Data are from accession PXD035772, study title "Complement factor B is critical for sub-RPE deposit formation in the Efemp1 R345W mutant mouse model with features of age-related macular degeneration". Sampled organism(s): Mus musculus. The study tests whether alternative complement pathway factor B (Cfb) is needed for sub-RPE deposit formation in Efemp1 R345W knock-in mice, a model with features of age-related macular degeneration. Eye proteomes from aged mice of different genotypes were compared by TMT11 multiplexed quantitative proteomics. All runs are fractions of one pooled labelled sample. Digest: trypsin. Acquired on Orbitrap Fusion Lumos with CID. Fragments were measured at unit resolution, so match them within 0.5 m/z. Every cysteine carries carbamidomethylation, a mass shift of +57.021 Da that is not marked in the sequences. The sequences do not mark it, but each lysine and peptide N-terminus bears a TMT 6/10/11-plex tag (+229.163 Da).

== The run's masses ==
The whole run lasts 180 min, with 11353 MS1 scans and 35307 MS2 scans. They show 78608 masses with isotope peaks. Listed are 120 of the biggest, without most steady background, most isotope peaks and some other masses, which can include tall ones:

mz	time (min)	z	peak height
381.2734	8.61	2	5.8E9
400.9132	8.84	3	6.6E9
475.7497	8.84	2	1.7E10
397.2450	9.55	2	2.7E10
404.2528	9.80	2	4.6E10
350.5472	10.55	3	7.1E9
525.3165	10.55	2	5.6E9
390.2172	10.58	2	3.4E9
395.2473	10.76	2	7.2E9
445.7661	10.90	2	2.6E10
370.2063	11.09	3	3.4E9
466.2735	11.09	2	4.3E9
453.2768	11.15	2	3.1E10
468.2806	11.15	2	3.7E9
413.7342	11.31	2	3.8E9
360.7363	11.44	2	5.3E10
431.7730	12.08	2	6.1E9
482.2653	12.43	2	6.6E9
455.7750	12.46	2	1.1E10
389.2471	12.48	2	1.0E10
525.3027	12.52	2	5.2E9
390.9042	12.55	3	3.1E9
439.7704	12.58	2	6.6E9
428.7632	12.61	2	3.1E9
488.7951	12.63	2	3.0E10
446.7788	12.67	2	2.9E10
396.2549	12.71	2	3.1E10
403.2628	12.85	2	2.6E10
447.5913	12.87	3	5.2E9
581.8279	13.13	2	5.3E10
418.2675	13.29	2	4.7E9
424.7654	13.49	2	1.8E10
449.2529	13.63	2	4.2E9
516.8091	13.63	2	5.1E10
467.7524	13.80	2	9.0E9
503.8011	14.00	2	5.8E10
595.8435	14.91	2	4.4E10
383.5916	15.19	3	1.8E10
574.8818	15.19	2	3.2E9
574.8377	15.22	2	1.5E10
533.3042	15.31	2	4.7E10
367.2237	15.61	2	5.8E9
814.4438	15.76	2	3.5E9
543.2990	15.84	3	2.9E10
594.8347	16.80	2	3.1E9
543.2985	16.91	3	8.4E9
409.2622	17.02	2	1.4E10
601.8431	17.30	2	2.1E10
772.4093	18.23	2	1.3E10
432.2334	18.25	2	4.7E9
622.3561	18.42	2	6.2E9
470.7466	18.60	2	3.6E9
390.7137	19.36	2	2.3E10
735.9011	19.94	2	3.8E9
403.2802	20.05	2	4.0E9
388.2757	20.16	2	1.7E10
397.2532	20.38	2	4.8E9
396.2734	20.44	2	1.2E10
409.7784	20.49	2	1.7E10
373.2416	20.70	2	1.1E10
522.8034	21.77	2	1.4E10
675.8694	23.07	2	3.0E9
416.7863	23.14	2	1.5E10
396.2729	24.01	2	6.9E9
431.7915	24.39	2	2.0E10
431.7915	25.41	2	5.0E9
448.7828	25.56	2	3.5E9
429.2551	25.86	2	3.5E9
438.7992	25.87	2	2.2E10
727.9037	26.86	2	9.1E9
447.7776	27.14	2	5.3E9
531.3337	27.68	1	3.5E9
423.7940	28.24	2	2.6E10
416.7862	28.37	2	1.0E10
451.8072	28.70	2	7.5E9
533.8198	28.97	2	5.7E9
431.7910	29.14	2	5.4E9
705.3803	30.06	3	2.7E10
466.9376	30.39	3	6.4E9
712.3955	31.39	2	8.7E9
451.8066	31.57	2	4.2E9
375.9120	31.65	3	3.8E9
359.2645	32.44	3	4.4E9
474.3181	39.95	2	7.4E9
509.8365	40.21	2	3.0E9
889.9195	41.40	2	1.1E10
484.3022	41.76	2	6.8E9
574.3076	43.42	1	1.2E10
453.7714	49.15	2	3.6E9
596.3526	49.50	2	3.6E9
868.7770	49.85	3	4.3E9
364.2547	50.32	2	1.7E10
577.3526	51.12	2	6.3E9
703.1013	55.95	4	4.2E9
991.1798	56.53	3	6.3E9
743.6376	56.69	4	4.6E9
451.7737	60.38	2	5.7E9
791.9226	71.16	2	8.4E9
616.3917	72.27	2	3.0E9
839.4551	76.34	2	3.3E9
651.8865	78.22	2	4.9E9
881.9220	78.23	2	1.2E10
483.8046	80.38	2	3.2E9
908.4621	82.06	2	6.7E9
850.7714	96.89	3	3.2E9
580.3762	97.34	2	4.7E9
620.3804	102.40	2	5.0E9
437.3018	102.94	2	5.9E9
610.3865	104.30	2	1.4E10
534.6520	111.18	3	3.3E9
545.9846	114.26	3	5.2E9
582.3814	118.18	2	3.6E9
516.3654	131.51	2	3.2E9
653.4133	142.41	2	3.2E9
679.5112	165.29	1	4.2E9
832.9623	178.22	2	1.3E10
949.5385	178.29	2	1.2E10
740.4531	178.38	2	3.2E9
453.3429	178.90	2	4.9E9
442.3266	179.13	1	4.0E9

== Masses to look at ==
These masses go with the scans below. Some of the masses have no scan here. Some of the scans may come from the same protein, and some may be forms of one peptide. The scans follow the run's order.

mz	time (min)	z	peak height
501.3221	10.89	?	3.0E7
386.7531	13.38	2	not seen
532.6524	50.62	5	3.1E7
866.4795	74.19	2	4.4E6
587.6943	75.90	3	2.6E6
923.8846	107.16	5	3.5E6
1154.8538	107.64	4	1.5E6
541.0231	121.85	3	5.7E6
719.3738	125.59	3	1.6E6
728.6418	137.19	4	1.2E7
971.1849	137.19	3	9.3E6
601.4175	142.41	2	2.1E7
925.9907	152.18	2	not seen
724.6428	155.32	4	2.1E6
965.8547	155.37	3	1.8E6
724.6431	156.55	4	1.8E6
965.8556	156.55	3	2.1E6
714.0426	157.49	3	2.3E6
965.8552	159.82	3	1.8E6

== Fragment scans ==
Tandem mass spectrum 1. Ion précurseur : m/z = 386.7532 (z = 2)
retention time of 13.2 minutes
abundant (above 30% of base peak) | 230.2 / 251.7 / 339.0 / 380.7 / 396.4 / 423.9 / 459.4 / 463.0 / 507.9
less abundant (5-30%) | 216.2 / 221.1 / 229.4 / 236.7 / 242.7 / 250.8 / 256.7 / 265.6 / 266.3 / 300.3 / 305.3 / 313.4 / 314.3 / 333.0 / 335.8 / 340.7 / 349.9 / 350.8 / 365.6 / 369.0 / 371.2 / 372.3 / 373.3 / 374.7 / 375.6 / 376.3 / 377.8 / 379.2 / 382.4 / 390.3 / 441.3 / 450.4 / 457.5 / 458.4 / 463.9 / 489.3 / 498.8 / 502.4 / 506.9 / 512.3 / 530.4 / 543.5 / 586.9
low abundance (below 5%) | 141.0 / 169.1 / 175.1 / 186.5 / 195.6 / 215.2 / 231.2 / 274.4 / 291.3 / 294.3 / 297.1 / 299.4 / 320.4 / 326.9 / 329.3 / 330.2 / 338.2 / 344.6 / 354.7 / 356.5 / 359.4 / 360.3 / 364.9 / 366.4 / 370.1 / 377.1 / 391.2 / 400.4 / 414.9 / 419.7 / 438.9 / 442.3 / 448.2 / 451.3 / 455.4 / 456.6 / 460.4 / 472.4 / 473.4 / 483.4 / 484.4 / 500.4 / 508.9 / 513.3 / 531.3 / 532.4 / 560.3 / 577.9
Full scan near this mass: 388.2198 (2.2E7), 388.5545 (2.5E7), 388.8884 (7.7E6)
First choice: unidentified

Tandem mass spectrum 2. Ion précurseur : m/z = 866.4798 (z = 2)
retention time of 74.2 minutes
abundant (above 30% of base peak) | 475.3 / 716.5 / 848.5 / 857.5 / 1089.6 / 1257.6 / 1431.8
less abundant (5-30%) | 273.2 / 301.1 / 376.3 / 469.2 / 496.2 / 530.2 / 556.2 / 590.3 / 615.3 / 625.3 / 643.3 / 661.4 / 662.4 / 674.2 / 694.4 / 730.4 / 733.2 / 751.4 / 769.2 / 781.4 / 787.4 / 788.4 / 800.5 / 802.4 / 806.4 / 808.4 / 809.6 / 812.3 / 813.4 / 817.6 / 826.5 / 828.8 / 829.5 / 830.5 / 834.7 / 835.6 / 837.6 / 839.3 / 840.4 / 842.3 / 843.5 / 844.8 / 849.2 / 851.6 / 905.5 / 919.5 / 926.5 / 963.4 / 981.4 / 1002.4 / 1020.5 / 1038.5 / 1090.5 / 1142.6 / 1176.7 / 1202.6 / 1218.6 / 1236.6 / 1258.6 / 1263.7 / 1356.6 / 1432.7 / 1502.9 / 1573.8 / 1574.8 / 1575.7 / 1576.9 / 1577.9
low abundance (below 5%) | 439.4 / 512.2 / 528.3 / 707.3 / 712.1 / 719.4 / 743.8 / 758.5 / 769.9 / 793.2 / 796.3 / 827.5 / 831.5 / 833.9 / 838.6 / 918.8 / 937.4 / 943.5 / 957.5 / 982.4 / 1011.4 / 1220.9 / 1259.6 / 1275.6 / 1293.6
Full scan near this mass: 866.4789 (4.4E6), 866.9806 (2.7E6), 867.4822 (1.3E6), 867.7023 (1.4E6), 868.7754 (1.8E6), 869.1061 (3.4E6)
First choice: APASSPSVSEDVK
Posterior probability: 0.99
Annotated peaks:
a1: 273.2
b1: 301.1
y1: 376.3
b3: 469.2
y2: 475.3
a4: 528.3
b4: 556.2
y3: 590.3
a5: 615.3
b5-H2O: 625.3
b5: 643.3
y12^2: 716.5
y4: 719.4
y5: 806.4
precursor-H2O^2: 857.5
y6: 905.5
b8: 926.5
y8: 1089.6
y8 iso1: 1090.5
b10: 1142.6
y9: 1176.7
b11: 1257.6
b11 iso1: 1258.6
y10: 1263.7
b12: 1356.6
y12: 1431.8
y12 iso1: 1432.7

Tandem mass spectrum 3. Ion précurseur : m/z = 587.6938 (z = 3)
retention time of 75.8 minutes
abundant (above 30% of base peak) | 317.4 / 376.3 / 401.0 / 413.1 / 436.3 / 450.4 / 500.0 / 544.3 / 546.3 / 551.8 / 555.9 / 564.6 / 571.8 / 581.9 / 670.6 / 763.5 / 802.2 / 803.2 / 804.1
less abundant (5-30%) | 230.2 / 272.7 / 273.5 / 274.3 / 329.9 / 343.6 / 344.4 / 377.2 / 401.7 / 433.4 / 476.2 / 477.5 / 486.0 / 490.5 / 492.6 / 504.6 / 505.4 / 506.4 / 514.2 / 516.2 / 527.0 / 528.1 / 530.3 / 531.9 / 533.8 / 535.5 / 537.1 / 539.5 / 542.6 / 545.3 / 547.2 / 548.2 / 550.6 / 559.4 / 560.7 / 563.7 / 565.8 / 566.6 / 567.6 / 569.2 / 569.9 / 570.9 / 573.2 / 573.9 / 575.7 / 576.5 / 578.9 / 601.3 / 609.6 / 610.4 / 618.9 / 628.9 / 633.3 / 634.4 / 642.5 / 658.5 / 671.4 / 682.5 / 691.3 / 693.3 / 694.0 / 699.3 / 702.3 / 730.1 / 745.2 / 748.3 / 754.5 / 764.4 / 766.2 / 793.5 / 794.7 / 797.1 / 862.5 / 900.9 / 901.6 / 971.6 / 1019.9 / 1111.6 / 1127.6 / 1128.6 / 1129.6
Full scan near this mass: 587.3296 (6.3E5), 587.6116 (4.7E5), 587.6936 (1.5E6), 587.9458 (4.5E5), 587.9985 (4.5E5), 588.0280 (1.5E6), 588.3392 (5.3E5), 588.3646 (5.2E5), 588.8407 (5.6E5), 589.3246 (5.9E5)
First choice: KVNVVEQ[+0.9840]EK
Posterior probability: 0.98
Annotated peaks:
y1: 376.3
y1 iso1: 377.2
b3^2: 401.0
b4^2: 450.4
b5^2: 500.0
y2: 505.4
y2 iso1: 506.4
a1: 559.4
b6^2: 564.6
precursor-H2O^3: 581.9
b7^2: 628.9
y3: 634.4
a2: 658.5
y4: 763.5
y4 iso1: 764.4
y5: 862.5

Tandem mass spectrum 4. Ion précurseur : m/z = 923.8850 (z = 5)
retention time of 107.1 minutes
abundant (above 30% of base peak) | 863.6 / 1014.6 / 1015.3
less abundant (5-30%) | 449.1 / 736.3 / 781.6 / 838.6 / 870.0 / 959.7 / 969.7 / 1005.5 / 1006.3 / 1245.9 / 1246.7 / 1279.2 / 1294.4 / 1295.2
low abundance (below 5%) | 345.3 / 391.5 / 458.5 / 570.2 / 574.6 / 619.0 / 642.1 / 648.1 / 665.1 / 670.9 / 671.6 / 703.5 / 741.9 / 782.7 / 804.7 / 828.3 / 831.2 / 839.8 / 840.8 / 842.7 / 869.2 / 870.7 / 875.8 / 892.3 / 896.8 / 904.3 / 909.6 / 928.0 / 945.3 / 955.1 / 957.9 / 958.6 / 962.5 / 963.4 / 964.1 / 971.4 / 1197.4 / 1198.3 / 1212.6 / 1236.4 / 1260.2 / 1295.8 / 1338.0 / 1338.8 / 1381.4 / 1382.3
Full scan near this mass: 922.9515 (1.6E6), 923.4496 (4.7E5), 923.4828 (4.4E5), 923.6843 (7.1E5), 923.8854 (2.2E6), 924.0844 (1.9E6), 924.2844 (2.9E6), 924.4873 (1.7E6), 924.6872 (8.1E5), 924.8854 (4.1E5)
First choice: DPPKPPGPPEPSAQSSPPPASAKPEESTGEAAGPPEPSVR with an M+1 precursor
Posterior probability: 0.90
Annotated peaks:
b1: 345.3
y7^2: 391.5
b4^2: 449.1
b10^2 or y20-H2O^3: 736.3
y8: 838.6
y8 iso1: 839.8
b13^2: 863.6
b23^3: 969.7
b16^2: 1014.6
y22^2: 1197.4
y23^2: 1245.9
b33^3: 1279.2
y24^2: 1294.4
y26^2: 1381.4

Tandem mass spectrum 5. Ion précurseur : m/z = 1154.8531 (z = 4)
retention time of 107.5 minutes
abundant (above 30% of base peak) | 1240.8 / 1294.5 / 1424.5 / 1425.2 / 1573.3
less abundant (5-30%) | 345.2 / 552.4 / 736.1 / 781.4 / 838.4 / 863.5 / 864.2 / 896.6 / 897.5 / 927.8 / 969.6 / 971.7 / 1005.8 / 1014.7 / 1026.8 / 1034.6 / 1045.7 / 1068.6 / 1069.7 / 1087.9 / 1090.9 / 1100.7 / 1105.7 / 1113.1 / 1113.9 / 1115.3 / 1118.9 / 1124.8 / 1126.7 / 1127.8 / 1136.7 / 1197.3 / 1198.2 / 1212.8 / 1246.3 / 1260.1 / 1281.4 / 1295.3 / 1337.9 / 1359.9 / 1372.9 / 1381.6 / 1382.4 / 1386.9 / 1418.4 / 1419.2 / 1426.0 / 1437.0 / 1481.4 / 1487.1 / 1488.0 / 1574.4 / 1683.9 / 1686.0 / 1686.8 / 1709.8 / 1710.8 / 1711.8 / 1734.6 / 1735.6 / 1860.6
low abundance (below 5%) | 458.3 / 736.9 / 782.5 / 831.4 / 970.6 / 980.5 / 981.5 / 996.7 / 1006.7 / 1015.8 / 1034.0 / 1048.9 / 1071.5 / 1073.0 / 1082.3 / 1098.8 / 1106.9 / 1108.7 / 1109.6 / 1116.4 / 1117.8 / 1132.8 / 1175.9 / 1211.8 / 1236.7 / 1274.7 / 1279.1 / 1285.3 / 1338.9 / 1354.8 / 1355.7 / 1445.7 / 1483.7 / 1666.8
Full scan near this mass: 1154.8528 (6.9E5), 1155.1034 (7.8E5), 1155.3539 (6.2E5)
First choice: DPPKPPGPPEPSAQSSPPPASAKPEESTGEAAGPPEPSVR with an M+2 precursor
Posterior probability: 0.90
Close rivals: DPPKPPGPPEPSAQ[+0.9840]SSPPPASAKPEESTGEAAGPPEPSVR with an M+1 precursor, 0.10
Deamidation and a 13C precursor both add about 1 Da.
Annotated peaks for the first candidate:
b1: 345.2
y4: 458.3
b10^2: 736.1
y7: 781.4
y7 iso1: 782.5
y8: 838.4
b13^2 or y24^3: 863.5
b4: 896.6
b4 iso1: 897.5
b23^3: 969.6
y10: 980.5
b16^2: 1014.7
b6: 1090.9
y20^2: 1113.1
y22^2: 1197.3
b22^2: 1274.7
y24^2: 1294.5
y25^2: 1337.9
y14: 1354.8
y14 iso1: 1355.7
y37^3: 1359.9
y26^2: 1381.6
y39^3: 1424.5
y15: 1483.7
y32^2: 1686.0
y17: 1709.8
y17 iso1: 1710.8
y33^2: 1734.6

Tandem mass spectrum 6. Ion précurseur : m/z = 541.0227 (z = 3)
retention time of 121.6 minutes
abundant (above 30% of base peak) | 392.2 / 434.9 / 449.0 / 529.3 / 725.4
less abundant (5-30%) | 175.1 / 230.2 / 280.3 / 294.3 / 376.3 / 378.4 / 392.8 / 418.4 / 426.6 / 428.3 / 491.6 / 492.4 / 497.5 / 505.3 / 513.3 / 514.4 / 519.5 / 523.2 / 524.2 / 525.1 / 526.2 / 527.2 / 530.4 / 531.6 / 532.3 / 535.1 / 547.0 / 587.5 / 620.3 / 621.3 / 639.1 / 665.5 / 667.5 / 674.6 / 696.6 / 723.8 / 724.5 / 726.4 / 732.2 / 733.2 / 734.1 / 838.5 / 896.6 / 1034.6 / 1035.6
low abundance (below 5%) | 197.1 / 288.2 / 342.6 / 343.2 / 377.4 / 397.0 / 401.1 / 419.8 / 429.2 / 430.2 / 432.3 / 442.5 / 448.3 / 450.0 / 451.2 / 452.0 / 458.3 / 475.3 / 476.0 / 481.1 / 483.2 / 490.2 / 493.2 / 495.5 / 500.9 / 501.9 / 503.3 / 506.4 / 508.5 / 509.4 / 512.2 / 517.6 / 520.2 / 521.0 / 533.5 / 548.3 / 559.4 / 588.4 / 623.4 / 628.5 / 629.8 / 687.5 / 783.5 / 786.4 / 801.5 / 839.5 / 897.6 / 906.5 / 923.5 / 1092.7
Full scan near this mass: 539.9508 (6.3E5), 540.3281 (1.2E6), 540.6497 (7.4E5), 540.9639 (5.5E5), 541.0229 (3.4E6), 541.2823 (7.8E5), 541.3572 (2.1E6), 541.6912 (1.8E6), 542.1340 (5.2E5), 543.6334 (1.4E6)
First choice: KPVLPVPSAVR
Posterior probability: 0.99
Annotated peaks:
y1: 175.1
b1^2: 294.3
b3^2: 392.2
y8^2: 419.8
y4: 432.3
b4^2: 449.0
b5^2: 497.5
y5: 529.3
y5 iso1: 530.4
b6^2: 547.0
a1: 559.4
b1: 587.5
b1 iso1: 588.4
y6: 628.5
b8^2: 639.1
b9-H2O^2: 665.5
b2-NH3: 667.5
b9^2: 674.6
y7: 725.4
y7 iso1: 726.4
b3: 783.5
y8: 838.5
y8 iso1: 839.5
b4: 896.6
b4 iso1: 897.6
y10: 1034.6
y10 iso1: 1035.6
b6: 1092.7

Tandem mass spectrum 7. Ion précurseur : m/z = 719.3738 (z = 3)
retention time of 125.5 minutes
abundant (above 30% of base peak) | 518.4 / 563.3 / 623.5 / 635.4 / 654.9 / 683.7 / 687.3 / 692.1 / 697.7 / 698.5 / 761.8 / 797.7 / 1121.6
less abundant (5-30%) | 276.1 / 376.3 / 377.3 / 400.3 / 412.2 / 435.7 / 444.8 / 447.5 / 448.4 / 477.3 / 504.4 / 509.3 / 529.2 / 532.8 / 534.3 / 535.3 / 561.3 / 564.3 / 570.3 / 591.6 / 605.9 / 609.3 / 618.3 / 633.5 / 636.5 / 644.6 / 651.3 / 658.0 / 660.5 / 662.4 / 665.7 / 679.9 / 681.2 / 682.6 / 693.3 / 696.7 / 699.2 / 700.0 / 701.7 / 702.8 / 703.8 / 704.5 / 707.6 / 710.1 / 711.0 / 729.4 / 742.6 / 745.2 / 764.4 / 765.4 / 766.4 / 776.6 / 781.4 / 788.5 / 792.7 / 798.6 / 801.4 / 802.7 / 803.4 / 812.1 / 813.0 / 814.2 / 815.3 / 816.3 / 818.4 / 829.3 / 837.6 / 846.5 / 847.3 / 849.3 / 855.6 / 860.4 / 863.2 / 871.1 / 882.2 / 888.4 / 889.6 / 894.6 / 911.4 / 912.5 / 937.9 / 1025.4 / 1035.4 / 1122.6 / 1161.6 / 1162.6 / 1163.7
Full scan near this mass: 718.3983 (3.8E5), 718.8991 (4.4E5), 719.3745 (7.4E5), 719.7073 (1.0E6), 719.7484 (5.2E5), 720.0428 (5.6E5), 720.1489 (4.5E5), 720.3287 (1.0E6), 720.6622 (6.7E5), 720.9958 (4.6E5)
First choice: FADTHSM[+15.9949]PLFETSAK
Posterior probability: 0.99
Annotated peaks:
y1: 376.3
b6^2: 444.8
b7^2: 518.4
y3: 534.3
y8^2: 561.3
b3: 563.3
b3 iso1: 564.3
b9^2: 623.5
y4: 635.4
y4 iso1: 636.5
b11^2: 761.8
y5: 764.4
y12^2: 797.7
b5: 801.4
b12^2: 812.1
b6: 888.4
y6: 911.4
y6 iso1: 912.5
b7: 1035.4
y8: 1121.6
y8 iso1: 1122.6

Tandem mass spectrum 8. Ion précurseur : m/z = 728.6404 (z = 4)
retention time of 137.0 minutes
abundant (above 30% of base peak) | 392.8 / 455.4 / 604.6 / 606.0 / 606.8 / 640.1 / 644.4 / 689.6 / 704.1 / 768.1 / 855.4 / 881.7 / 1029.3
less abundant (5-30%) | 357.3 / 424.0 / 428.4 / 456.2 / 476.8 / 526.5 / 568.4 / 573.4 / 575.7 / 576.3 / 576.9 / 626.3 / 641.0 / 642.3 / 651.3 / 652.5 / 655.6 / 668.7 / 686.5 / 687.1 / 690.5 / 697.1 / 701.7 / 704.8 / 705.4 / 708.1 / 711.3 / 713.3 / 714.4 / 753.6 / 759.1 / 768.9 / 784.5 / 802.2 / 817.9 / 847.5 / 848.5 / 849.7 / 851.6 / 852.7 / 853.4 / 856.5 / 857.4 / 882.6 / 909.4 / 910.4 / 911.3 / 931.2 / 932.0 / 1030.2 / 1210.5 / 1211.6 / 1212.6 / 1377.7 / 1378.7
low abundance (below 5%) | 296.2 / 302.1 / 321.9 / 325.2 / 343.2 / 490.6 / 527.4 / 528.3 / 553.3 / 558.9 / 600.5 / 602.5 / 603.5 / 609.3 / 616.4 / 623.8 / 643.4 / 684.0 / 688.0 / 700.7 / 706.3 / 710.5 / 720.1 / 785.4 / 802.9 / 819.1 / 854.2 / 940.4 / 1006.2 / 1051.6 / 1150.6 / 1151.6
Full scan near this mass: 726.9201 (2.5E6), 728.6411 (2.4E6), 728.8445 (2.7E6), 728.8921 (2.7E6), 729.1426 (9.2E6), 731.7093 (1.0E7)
First choice: AVQGGAAAPVVGAVQPVPGM[+15.9949]PPM[+15.9949]PQAPR
Posterior probability: 0.99
Annotated peaks:
y3: 343.2
b6^2: 357.3
b7^2: 392.8
b8^2: 428.4
y8^2: 455.4
b9^2: 476.8
b3: 528.3
y5: 568.4
b12^2: 604.6
y11^2: 606.0
b5: 642.3
b5 iso1: 643.4
b14^2: 689.6
y13^2: 704.1
b6: 713.3
b6 iso1: 714.4
y14^2: 768.1
b7: 784.5
b7 iso1: 785.4
b17^2: 851.6
y16^2: 853.4
b8: 855.4
b8 iso1: 856.5
y17^2: 881.7
y8: 909.4
y8 iso1: 910.4
y20^2: 1029.3
b10: 1051.6
b11: 1150.6
y11: 1210.5
b14: 1377.7
b14 iso1: 1378.7

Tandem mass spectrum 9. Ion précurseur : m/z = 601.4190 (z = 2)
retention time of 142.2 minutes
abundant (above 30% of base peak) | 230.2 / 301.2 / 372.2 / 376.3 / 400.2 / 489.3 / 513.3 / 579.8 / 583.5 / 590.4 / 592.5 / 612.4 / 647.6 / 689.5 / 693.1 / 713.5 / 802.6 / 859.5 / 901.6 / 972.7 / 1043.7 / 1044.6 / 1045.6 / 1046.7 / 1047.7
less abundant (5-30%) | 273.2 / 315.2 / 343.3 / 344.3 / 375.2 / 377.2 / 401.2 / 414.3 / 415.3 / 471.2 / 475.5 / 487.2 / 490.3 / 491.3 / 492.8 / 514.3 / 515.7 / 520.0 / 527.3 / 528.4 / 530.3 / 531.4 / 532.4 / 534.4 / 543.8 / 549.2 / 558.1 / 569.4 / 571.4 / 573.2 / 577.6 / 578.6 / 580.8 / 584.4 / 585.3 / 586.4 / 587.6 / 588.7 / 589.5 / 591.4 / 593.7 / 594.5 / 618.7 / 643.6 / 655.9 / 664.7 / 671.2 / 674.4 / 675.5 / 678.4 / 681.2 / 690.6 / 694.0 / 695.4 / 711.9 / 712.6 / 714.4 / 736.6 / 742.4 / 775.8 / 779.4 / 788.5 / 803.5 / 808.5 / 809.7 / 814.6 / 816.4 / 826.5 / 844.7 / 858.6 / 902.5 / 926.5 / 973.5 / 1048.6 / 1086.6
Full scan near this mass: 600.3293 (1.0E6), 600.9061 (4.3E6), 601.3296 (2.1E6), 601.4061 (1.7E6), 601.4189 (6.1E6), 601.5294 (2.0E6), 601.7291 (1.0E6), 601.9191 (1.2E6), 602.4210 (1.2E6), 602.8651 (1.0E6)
First choice: AVLVTLK
Posterior probability: 0.85
Close rivals: AVIVTLK, 0.10
I/L variants: identical fragment masses.
Annotated peaks for the first candidate:
a1: 273.2
b1: 301.2
a2: 372.2
y1: 376.3
y1 iso1: 377.2
b2: 400.2
b2 iso1: 401.2
y2: 489.3
y2 iso1: 490.3
b3: 513.3
b3 iso1: 514.3
y3: 590.4
y3 iso1: 591.4
precursor-H2O^2: 592.5
b4: 612.4
y4: 689.5
y4 iso1: 690.6
b5-H2O: 695.4
b5: 713.5
b5 iso1: 714.4
y5: 802.6
y5 iso1: 803.5
b6-H2O: 808.5
b6: 826.5
y6: 901.6
y6 iso1: 902.5

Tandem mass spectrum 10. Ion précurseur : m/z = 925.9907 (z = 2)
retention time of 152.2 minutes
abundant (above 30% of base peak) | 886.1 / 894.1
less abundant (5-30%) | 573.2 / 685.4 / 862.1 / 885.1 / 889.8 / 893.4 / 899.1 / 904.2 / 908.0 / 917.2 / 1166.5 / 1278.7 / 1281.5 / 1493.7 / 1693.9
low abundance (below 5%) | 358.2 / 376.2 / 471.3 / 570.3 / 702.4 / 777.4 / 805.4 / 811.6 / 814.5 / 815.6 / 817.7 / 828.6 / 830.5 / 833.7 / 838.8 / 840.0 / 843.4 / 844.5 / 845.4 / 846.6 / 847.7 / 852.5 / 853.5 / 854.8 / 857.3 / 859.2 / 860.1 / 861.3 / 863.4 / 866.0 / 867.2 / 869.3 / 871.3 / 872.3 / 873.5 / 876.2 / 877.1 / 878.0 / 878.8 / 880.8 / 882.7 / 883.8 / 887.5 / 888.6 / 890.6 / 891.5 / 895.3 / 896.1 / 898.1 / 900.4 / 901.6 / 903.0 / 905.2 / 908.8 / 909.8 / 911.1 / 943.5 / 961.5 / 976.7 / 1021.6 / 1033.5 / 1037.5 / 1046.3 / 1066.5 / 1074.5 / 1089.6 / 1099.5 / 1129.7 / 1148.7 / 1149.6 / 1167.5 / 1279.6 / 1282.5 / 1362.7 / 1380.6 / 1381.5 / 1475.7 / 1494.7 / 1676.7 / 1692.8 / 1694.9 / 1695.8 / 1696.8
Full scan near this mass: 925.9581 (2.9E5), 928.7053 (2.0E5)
First choice: DQVMCIEQEIK
Posterior probability: 0.65
Close rivals: something else, 0.35
Annotated peaks:
y1-H2O: 358.2
y1: 376.2
y2-H2O: 471.3
b4-H2O: 685.4
b5-H2O: 845.4
b5-H2O iso1: 846.6
b5: 863.4
y7: 1148.7
y7 iso1: 1149.6
b10: 1475.7

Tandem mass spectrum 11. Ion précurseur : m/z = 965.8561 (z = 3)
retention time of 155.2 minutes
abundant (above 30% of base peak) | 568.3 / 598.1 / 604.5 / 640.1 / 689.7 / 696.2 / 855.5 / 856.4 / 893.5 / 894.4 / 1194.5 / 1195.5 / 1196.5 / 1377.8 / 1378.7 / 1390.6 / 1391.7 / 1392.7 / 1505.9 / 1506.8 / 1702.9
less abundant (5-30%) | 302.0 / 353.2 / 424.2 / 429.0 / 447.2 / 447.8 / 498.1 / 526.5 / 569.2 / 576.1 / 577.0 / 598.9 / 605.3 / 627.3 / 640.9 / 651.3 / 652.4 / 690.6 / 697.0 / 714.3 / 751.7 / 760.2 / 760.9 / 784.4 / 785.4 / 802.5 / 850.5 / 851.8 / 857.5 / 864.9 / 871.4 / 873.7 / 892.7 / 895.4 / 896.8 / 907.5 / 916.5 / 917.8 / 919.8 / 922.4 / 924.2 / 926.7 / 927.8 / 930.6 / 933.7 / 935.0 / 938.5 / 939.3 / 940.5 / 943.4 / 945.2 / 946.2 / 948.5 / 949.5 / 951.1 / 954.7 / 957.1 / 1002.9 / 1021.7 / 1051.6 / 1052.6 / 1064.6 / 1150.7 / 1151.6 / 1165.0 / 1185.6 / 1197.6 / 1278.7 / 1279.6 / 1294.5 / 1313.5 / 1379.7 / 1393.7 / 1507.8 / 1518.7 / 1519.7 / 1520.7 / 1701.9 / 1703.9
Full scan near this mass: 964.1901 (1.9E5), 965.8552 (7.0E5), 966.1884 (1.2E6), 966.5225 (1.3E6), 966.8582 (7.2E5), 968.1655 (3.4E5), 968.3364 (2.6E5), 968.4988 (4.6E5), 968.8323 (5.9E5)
Relative to scan 8, the neutral mass is about 15.99 Da lighter. Shared peaks include scan 8's b8, b10, b11, b12^2, b14, b14^2, b17^2 and y5. Moved by the same mass, divided by the ion's charge: that scan's y8 to 893.5, y8^2 to 447.2, y11 to 1194.5, y14^2 to 760.2, y17^2 to 873.7.
First choice: AVQGGAAAPVVGAVQPVPGM[+15.9949]PPMPQAPR
Posterior probability: 0.85
Close rivals: something else, 0.15
Annotated peaks:
y8^2: 447.2
y5: 568.3
y5 iso1: 569.2
b12^2: 604.5
b13^2: 640.1
b14^2: 689.7
y14^2: 760.2
b7: 784.4
b17^2: 851.8
b8: 855.5
b8 iso1: 856.4
y17^2: 873.7
y8: 893.5
y8 iso1: 894.4
b10: 1051.6
b11: 1150.7
b11 iso1: 1151.6
y11: 1194.5
b13: 1278.7
b13 iso1: 1279.6
b14: 1377.8
y13: 1390.6
b15: 1505.9
y14: 1518.7
b17: 1701.9

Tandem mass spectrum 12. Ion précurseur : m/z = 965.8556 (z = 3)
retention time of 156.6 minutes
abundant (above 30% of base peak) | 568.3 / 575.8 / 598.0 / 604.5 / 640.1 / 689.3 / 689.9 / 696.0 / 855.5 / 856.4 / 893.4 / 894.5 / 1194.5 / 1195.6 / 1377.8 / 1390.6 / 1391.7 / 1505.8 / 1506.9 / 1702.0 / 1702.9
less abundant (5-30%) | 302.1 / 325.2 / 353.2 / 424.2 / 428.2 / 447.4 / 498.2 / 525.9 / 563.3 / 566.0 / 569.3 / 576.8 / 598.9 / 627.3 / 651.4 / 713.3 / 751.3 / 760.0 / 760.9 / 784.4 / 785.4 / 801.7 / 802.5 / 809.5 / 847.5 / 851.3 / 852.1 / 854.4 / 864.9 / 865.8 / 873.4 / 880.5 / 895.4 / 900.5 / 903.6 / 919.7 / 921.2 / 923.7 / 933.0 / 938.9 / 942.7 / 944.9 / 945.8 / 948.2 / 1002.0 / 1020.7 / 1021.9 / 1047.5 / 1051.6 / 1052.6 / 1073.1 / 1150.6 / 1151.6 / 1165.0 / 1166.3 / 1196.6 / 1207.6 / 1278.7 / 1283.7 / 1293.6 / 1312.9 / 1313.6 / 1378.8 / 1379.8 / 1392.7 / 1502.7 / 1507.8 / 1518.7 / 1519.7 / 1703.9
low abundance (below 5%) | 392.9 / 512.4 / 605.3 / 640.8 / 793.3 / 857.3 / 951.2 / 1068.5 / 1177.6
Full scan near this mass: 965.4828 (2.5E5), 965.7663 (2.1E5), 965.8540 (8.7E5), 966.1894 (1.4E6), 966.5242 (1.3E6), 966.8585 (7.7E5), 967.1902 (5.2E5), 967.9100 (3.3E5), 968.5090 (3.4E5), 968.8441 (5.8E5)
The same precursor as scan 11. Recurring here: scan 11's y5, y8, y8^2, y11, y13, y14, y14^2 and y17^2.
First choice: AVQGGAAAPVVGAVQPVPGM[+15.9949]PPMPQAPR
Posterior probability: 0.90
Annotated peaks:
y3-H2O: 325.2
y8^2: 447.4
y5: 568.3
y5 iso1: 569.3
b11^2: 575.8
y11^2: 598.0
b12^2: 604.5
b14^2: 689.3
y13^2: 696.0
b6: 713.3
y14^2: 760.0
b7: 784.4
b7 iso1: 785.4
y15^2: 809.5
b17^2: 851.3
b8: 855.5
b8 iso1: 856.4
y17^2: 873.4
y8: 893.4
y8 iso1: 894.5
b19-H2O^2: 919.7
b20^2: 1002.0
b10: 1051.6
b10 iso1: 1052.6
b11: 1150.6
b11 iso1: 1151.6
b23^2: 1165.0
y11-NH3: 1177.6
y11: 1194.5
y11 iso1: 1195.6
b12: 1207.6
b13: 1278.7
y12: 1293.6
b26^2: 1312.9
b14: 1377.8
b14 iso1: 1378.8
y13: 1390.6
y13 iso1: 1391.7
b15: 1505.8
b15 iso1: 1506.9
y14: 1518.7
y14 iso1: 1519.7
b17: 1702.0
b17 iso1: 1702.9

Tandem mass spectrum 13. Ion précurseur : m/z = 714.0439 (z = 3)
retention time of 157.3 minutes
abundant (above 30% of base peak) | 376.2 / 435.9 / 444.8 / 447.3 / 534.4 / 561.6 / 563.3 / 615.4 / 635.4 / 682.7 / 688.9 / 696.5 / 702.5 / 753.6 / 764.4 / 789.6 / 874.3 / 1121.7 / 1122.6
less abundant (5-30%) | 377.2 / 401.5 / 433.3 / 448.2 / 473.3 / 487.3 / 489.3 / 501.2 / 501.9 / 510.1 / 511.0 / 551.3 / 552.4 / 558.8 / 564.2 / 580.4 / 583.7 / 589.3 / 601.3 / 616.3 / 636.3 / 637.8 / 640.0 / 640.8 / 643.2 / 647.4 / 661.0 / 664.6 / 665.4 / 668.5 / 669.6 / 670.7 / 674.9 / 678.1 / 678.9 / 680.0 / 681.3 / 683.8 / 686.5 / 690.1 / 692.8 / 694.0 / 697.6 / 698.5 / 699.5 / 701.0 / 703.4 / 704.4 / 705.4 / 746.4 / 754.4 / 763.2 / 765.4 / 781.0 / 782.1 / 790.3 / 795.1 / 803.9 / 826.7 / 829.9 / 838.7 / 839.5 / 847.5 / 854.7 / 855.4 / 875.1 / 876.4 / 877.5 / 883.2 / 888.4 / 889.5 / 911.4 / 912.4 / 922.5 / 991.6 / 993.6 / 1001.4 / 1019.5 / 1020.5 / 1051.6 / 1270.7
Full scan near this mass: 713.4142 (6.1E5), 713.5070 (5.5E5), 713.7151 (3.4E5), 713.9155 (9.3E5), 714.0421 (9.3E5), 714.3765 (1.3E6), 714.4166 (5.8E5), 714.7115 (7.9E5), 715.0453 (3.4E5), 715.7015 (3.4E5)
Against scan 7, the neutral mass is about 15.99 Da lighter. Shared peaks include scan 7's b6^2, y1, y3, y4, y5, y6, y8 and y8^2. Shifted by that mass, divided by the ion's charge: that scan's b7 to 1019.5, b7^2 to 510.1, b9^2 to 615.4, b11^2 to 753.6, b12^2 to 803.9.
First choice: FADTHSMPLFETSAK
Posterior probability: 0.99
Annotated peaks:
y1: 376.2
b6^2: 444.8
y2: 447.3
b7^2: 510.1
y3: 534.4
b8^2: 558.8
y8^2: 561.6
b3: 563.3
b3 iso1: 564.2
b9^2: 615.4
y4: 635.4
y4 iso1: 636.3
b4-NH3: 647.4
b10^2: 688.9
y5-H2O: 746.4
b11^2: 753.6
y5: 764.4
y5 iso1: 765.4
y12^2: 789.6
b12^2: 803.9
b6: 888.4
y6: 911.4
y6 iso1: 912.4
b7-H2O: 1001.4
b7: 1019.5
b7 iso1: 1020.5
y8: 1121.7

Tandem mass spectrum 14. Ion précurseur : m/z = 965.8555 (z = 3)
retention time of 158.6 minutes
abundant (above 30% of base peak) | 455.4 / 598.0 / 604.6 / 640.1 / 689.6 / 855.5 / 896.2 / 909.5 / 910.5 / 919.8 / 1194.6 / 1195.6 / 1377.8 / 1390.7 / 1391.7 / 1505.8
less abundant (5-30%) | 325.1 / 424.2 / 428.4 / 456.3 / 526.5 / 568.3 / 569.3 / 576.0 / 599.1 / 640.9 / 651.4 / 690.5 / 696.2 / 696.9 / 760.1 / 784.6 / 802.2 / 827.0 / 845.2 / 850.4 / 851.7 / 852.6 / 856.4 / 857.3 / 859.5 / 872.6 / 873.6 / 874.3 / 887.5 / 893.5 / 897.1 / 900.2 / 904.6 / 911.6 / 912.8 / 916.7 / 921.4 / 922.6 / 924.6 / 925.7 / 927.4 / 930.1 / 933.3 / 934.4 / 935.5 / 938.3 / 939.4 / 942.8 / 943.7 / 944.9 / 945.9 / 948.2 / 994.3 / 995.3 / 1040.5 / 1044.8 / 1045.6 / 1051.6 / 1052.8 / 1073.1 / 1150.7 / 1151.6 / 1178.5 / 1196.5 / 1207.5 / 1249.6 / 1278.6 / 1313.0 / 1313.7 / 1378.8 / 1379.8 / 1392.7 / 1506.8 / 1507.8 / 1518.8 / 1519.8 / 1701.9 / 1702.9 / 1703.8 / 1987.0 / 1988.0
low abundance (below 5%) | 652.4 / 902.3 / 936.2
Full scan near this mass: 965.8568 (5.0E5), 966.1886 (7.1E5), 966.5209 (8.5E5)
Same precursor as scan 12, but 2 min later. A modification may sit on another residue here, which would move the fragments between the two sites. Shared peaks include scan 12's b26^2, y5, y11, y11^2, y13, y14, y14^2 and y17^2.
First choice: AVQGGAAAPVVGAVQPVPGMPPM[+15.9949]PQAPR
Posterior probability: 0.90
Annotated peaks:
y3-H2O: 325.1
b8^2: 428.4
y8^2: 455.4
y5: 568.3
y5 iso1: 569.3
b11^2: 576.0
y11^2: 598.0
b12^2: 604.6
b13^2: 640.1
b14^2: 689.6
y14^2: 760.1
b7: 784.6
b16^2: 802.2
b17^2: 851.7
b8: 855.5
b8 iso1: 856.4
y17^2: 873.6
b18^2: 900.2
y8: 909.5
y8 iso1: 910.5
b19-H2O^2: 919.8
b20^2: 994.3
y9: 1040.5
b10: 1051.6
b10 iso1: 1052.8
b11: 1150.7
b11 iso1: 1151.6
y11: 1194.6
y11 iso1: 1195.6
b13: 1278.6
b26^2: 1313.0
b14: 1377.8
b14 iso1: 1378.8
y13: 1390.7
y13 iso1: 1391.7
b15: 1505.8
b15 iso1: 1506.8
y14: 1518.8
y14 iso1: 1519.8
b17: 1701.9
b17 iso1: 1702.9
b20: 1987.0
b20 iso1: 1988.0

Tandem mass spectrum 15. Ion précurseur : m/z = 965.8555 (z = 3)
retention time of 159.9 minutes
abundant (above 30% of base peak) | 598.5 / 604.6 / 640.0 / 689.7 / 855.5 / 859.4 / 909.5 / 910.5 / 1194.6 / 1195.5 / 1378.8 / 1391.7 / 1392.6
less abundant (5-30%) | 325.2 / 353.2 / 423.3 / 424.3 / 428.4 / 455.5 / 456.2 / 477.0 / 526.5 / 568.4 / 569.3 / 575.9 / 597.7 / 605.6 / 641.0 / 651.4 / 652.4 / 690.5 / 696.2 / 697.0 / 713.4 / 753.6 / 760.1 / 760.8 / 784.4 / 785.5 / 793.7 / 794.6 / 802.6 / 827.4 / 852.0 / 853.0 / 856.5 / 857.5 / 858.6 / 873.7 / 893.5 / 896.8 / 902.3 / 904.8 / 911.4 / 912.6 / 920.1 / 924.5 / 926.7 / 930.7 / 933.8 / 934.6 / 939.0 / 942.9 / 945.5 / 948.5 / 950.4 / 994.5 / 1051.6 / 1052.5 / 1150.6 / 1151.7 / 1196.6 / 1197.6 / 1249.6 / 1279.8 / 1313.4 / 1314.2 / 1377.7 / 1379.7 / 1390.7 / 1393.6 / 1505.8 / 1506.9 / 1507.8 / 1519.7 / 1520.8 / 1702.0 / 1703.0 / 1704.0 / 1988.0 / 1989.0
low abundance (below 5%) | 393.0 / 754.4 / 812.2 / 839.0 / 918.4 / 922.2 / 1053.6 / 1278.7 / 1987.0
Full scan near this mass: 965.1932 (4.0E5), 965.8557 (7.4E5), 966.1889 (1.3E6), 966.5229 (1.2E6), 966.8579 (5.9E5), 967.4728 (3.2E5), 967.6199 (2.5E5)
Same precursor as scan 14. The peaks in common include scan 14's y5, y8, y8^2, y11, y11^2, y13, y14^2 and y17^2.
First choice: AVQGGAAAPVVGAVQPVPGMPPM[+15.9949]PQAPR
Posterior probability: 0.90
Annotated peaks:
y3-H2O: 325.2
y8^2: 455.5
b10^2: 526.5
y5: 568.4
b11^2: 575.9
y11^2: 597.7
b12^2: 604.6
b13^2: 640.0
b14^2: 689.7
b6: 713.4
b15^2: 753.6
y14^2: 760.1
b7: 784.4
b8: 855.5
b8 iso1: 856.5
y17^2: 873.7
y8: 909.5
y8 iso1: 910.5
b20^2: 994.5
b10: 1051.6
b10 iso1: 1052.5
b11: 1150.6
b11 iso1: 1151.7
y11: 1194.6
b13: 1278.7
b14: 1377.7
y13: 1390.7
b15: 1505.8
b17: 1702.0
b20: 1987.0

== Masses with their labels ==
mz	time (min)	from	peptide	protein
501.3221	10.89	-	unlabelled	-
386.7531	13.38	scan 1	unlabelled	-
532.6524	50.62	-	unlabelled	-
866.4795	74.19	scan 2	APASSPSVSEDVK	Slc4a1ap
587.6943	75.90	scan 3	KVNVVEQ[+0.9840]EK	Eno1
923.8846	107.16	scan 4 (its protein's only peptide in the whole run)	DPPKPPGPPEPSAQSSPPPASAKPEESTGEAAGPPEPSVR with an M+1 precursor	Cngb1 (rests on one peptide)
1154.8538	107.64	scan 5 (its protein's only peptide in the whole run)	DPPKPPGPPEPSAQSSPPPASAKPEESTGEAAGPPEPSVR with an M+2 precursor	Cngb1 (rests on one peptide)
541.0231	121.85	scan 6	KPVLPVPSAVR	Slc4a1ap
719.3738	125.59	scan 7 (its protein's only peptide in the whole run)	FADTHSM[+15.9949]PLFETSAK	Rab33b (rests on one peptide)
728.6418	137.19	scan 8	AVQGGAAAPVVGAVQPVPGM[+15.9949]PPM[+15.9949]PQAPR	Snrpa
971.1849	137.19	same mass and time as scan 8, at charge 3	AVQGGAAAPVVGAVQPVPGM[+15.9949]PPM[+15.9949]PQAPR	Snrpa
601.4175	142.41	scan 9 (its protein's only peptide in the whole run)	AVLVTLK	Cngb1 (or a close relative) (rests on one peptide)
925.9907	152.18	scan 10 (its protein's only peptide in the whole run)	DQVMCIEQEIK (uncertain)	Stat1, if the peptide is right (rests on one peptide)
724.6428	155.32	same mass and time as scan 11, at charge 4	AVQGGAAAPVVGAVQPVPGM[+15.9949]PPMPQAPR	Snrpa
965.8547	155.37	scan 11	AVQGGAAAPVVGAVQPVPGM[+15.9949]PPMPQAPR	Snrpa
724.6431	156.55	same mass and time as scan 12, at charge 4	AVQGGAAAPVVGAVQPVPGM[+15.9949]PPMPQAPR	Snrpa
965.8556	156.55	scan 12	AVQGGAAAPVVGAVQPVPGM[+15.9949]PPMPQAPR	Snrpa
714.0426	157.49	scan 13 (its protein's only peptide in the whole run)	FADTHSMPLFETSAK	Rab33b (rests on one peptide)
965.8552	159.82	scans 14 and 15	AVQGGAAAPVVGAVQPVPGMPPM[+15.9949]PQAPR	Snrpa

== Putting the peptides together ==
- Scans 2 and 6: 2 peptides of Solute carrier family 4 (anion exchanger), member 1, adaptor protein (Slc4a1ap, E9PX68). These scans cover residues 22-32 and 35-47 of its 744 residues.
- Scans 4, 5 and 9: 2 peptides of Cyclic nucleotide-gated channel beta-1 (Cngb1, E1AZ71). These scans cover residues 1093-1099 and 1259-1298 of its 1325 residues. 1 of the peptides could also come from a close relative.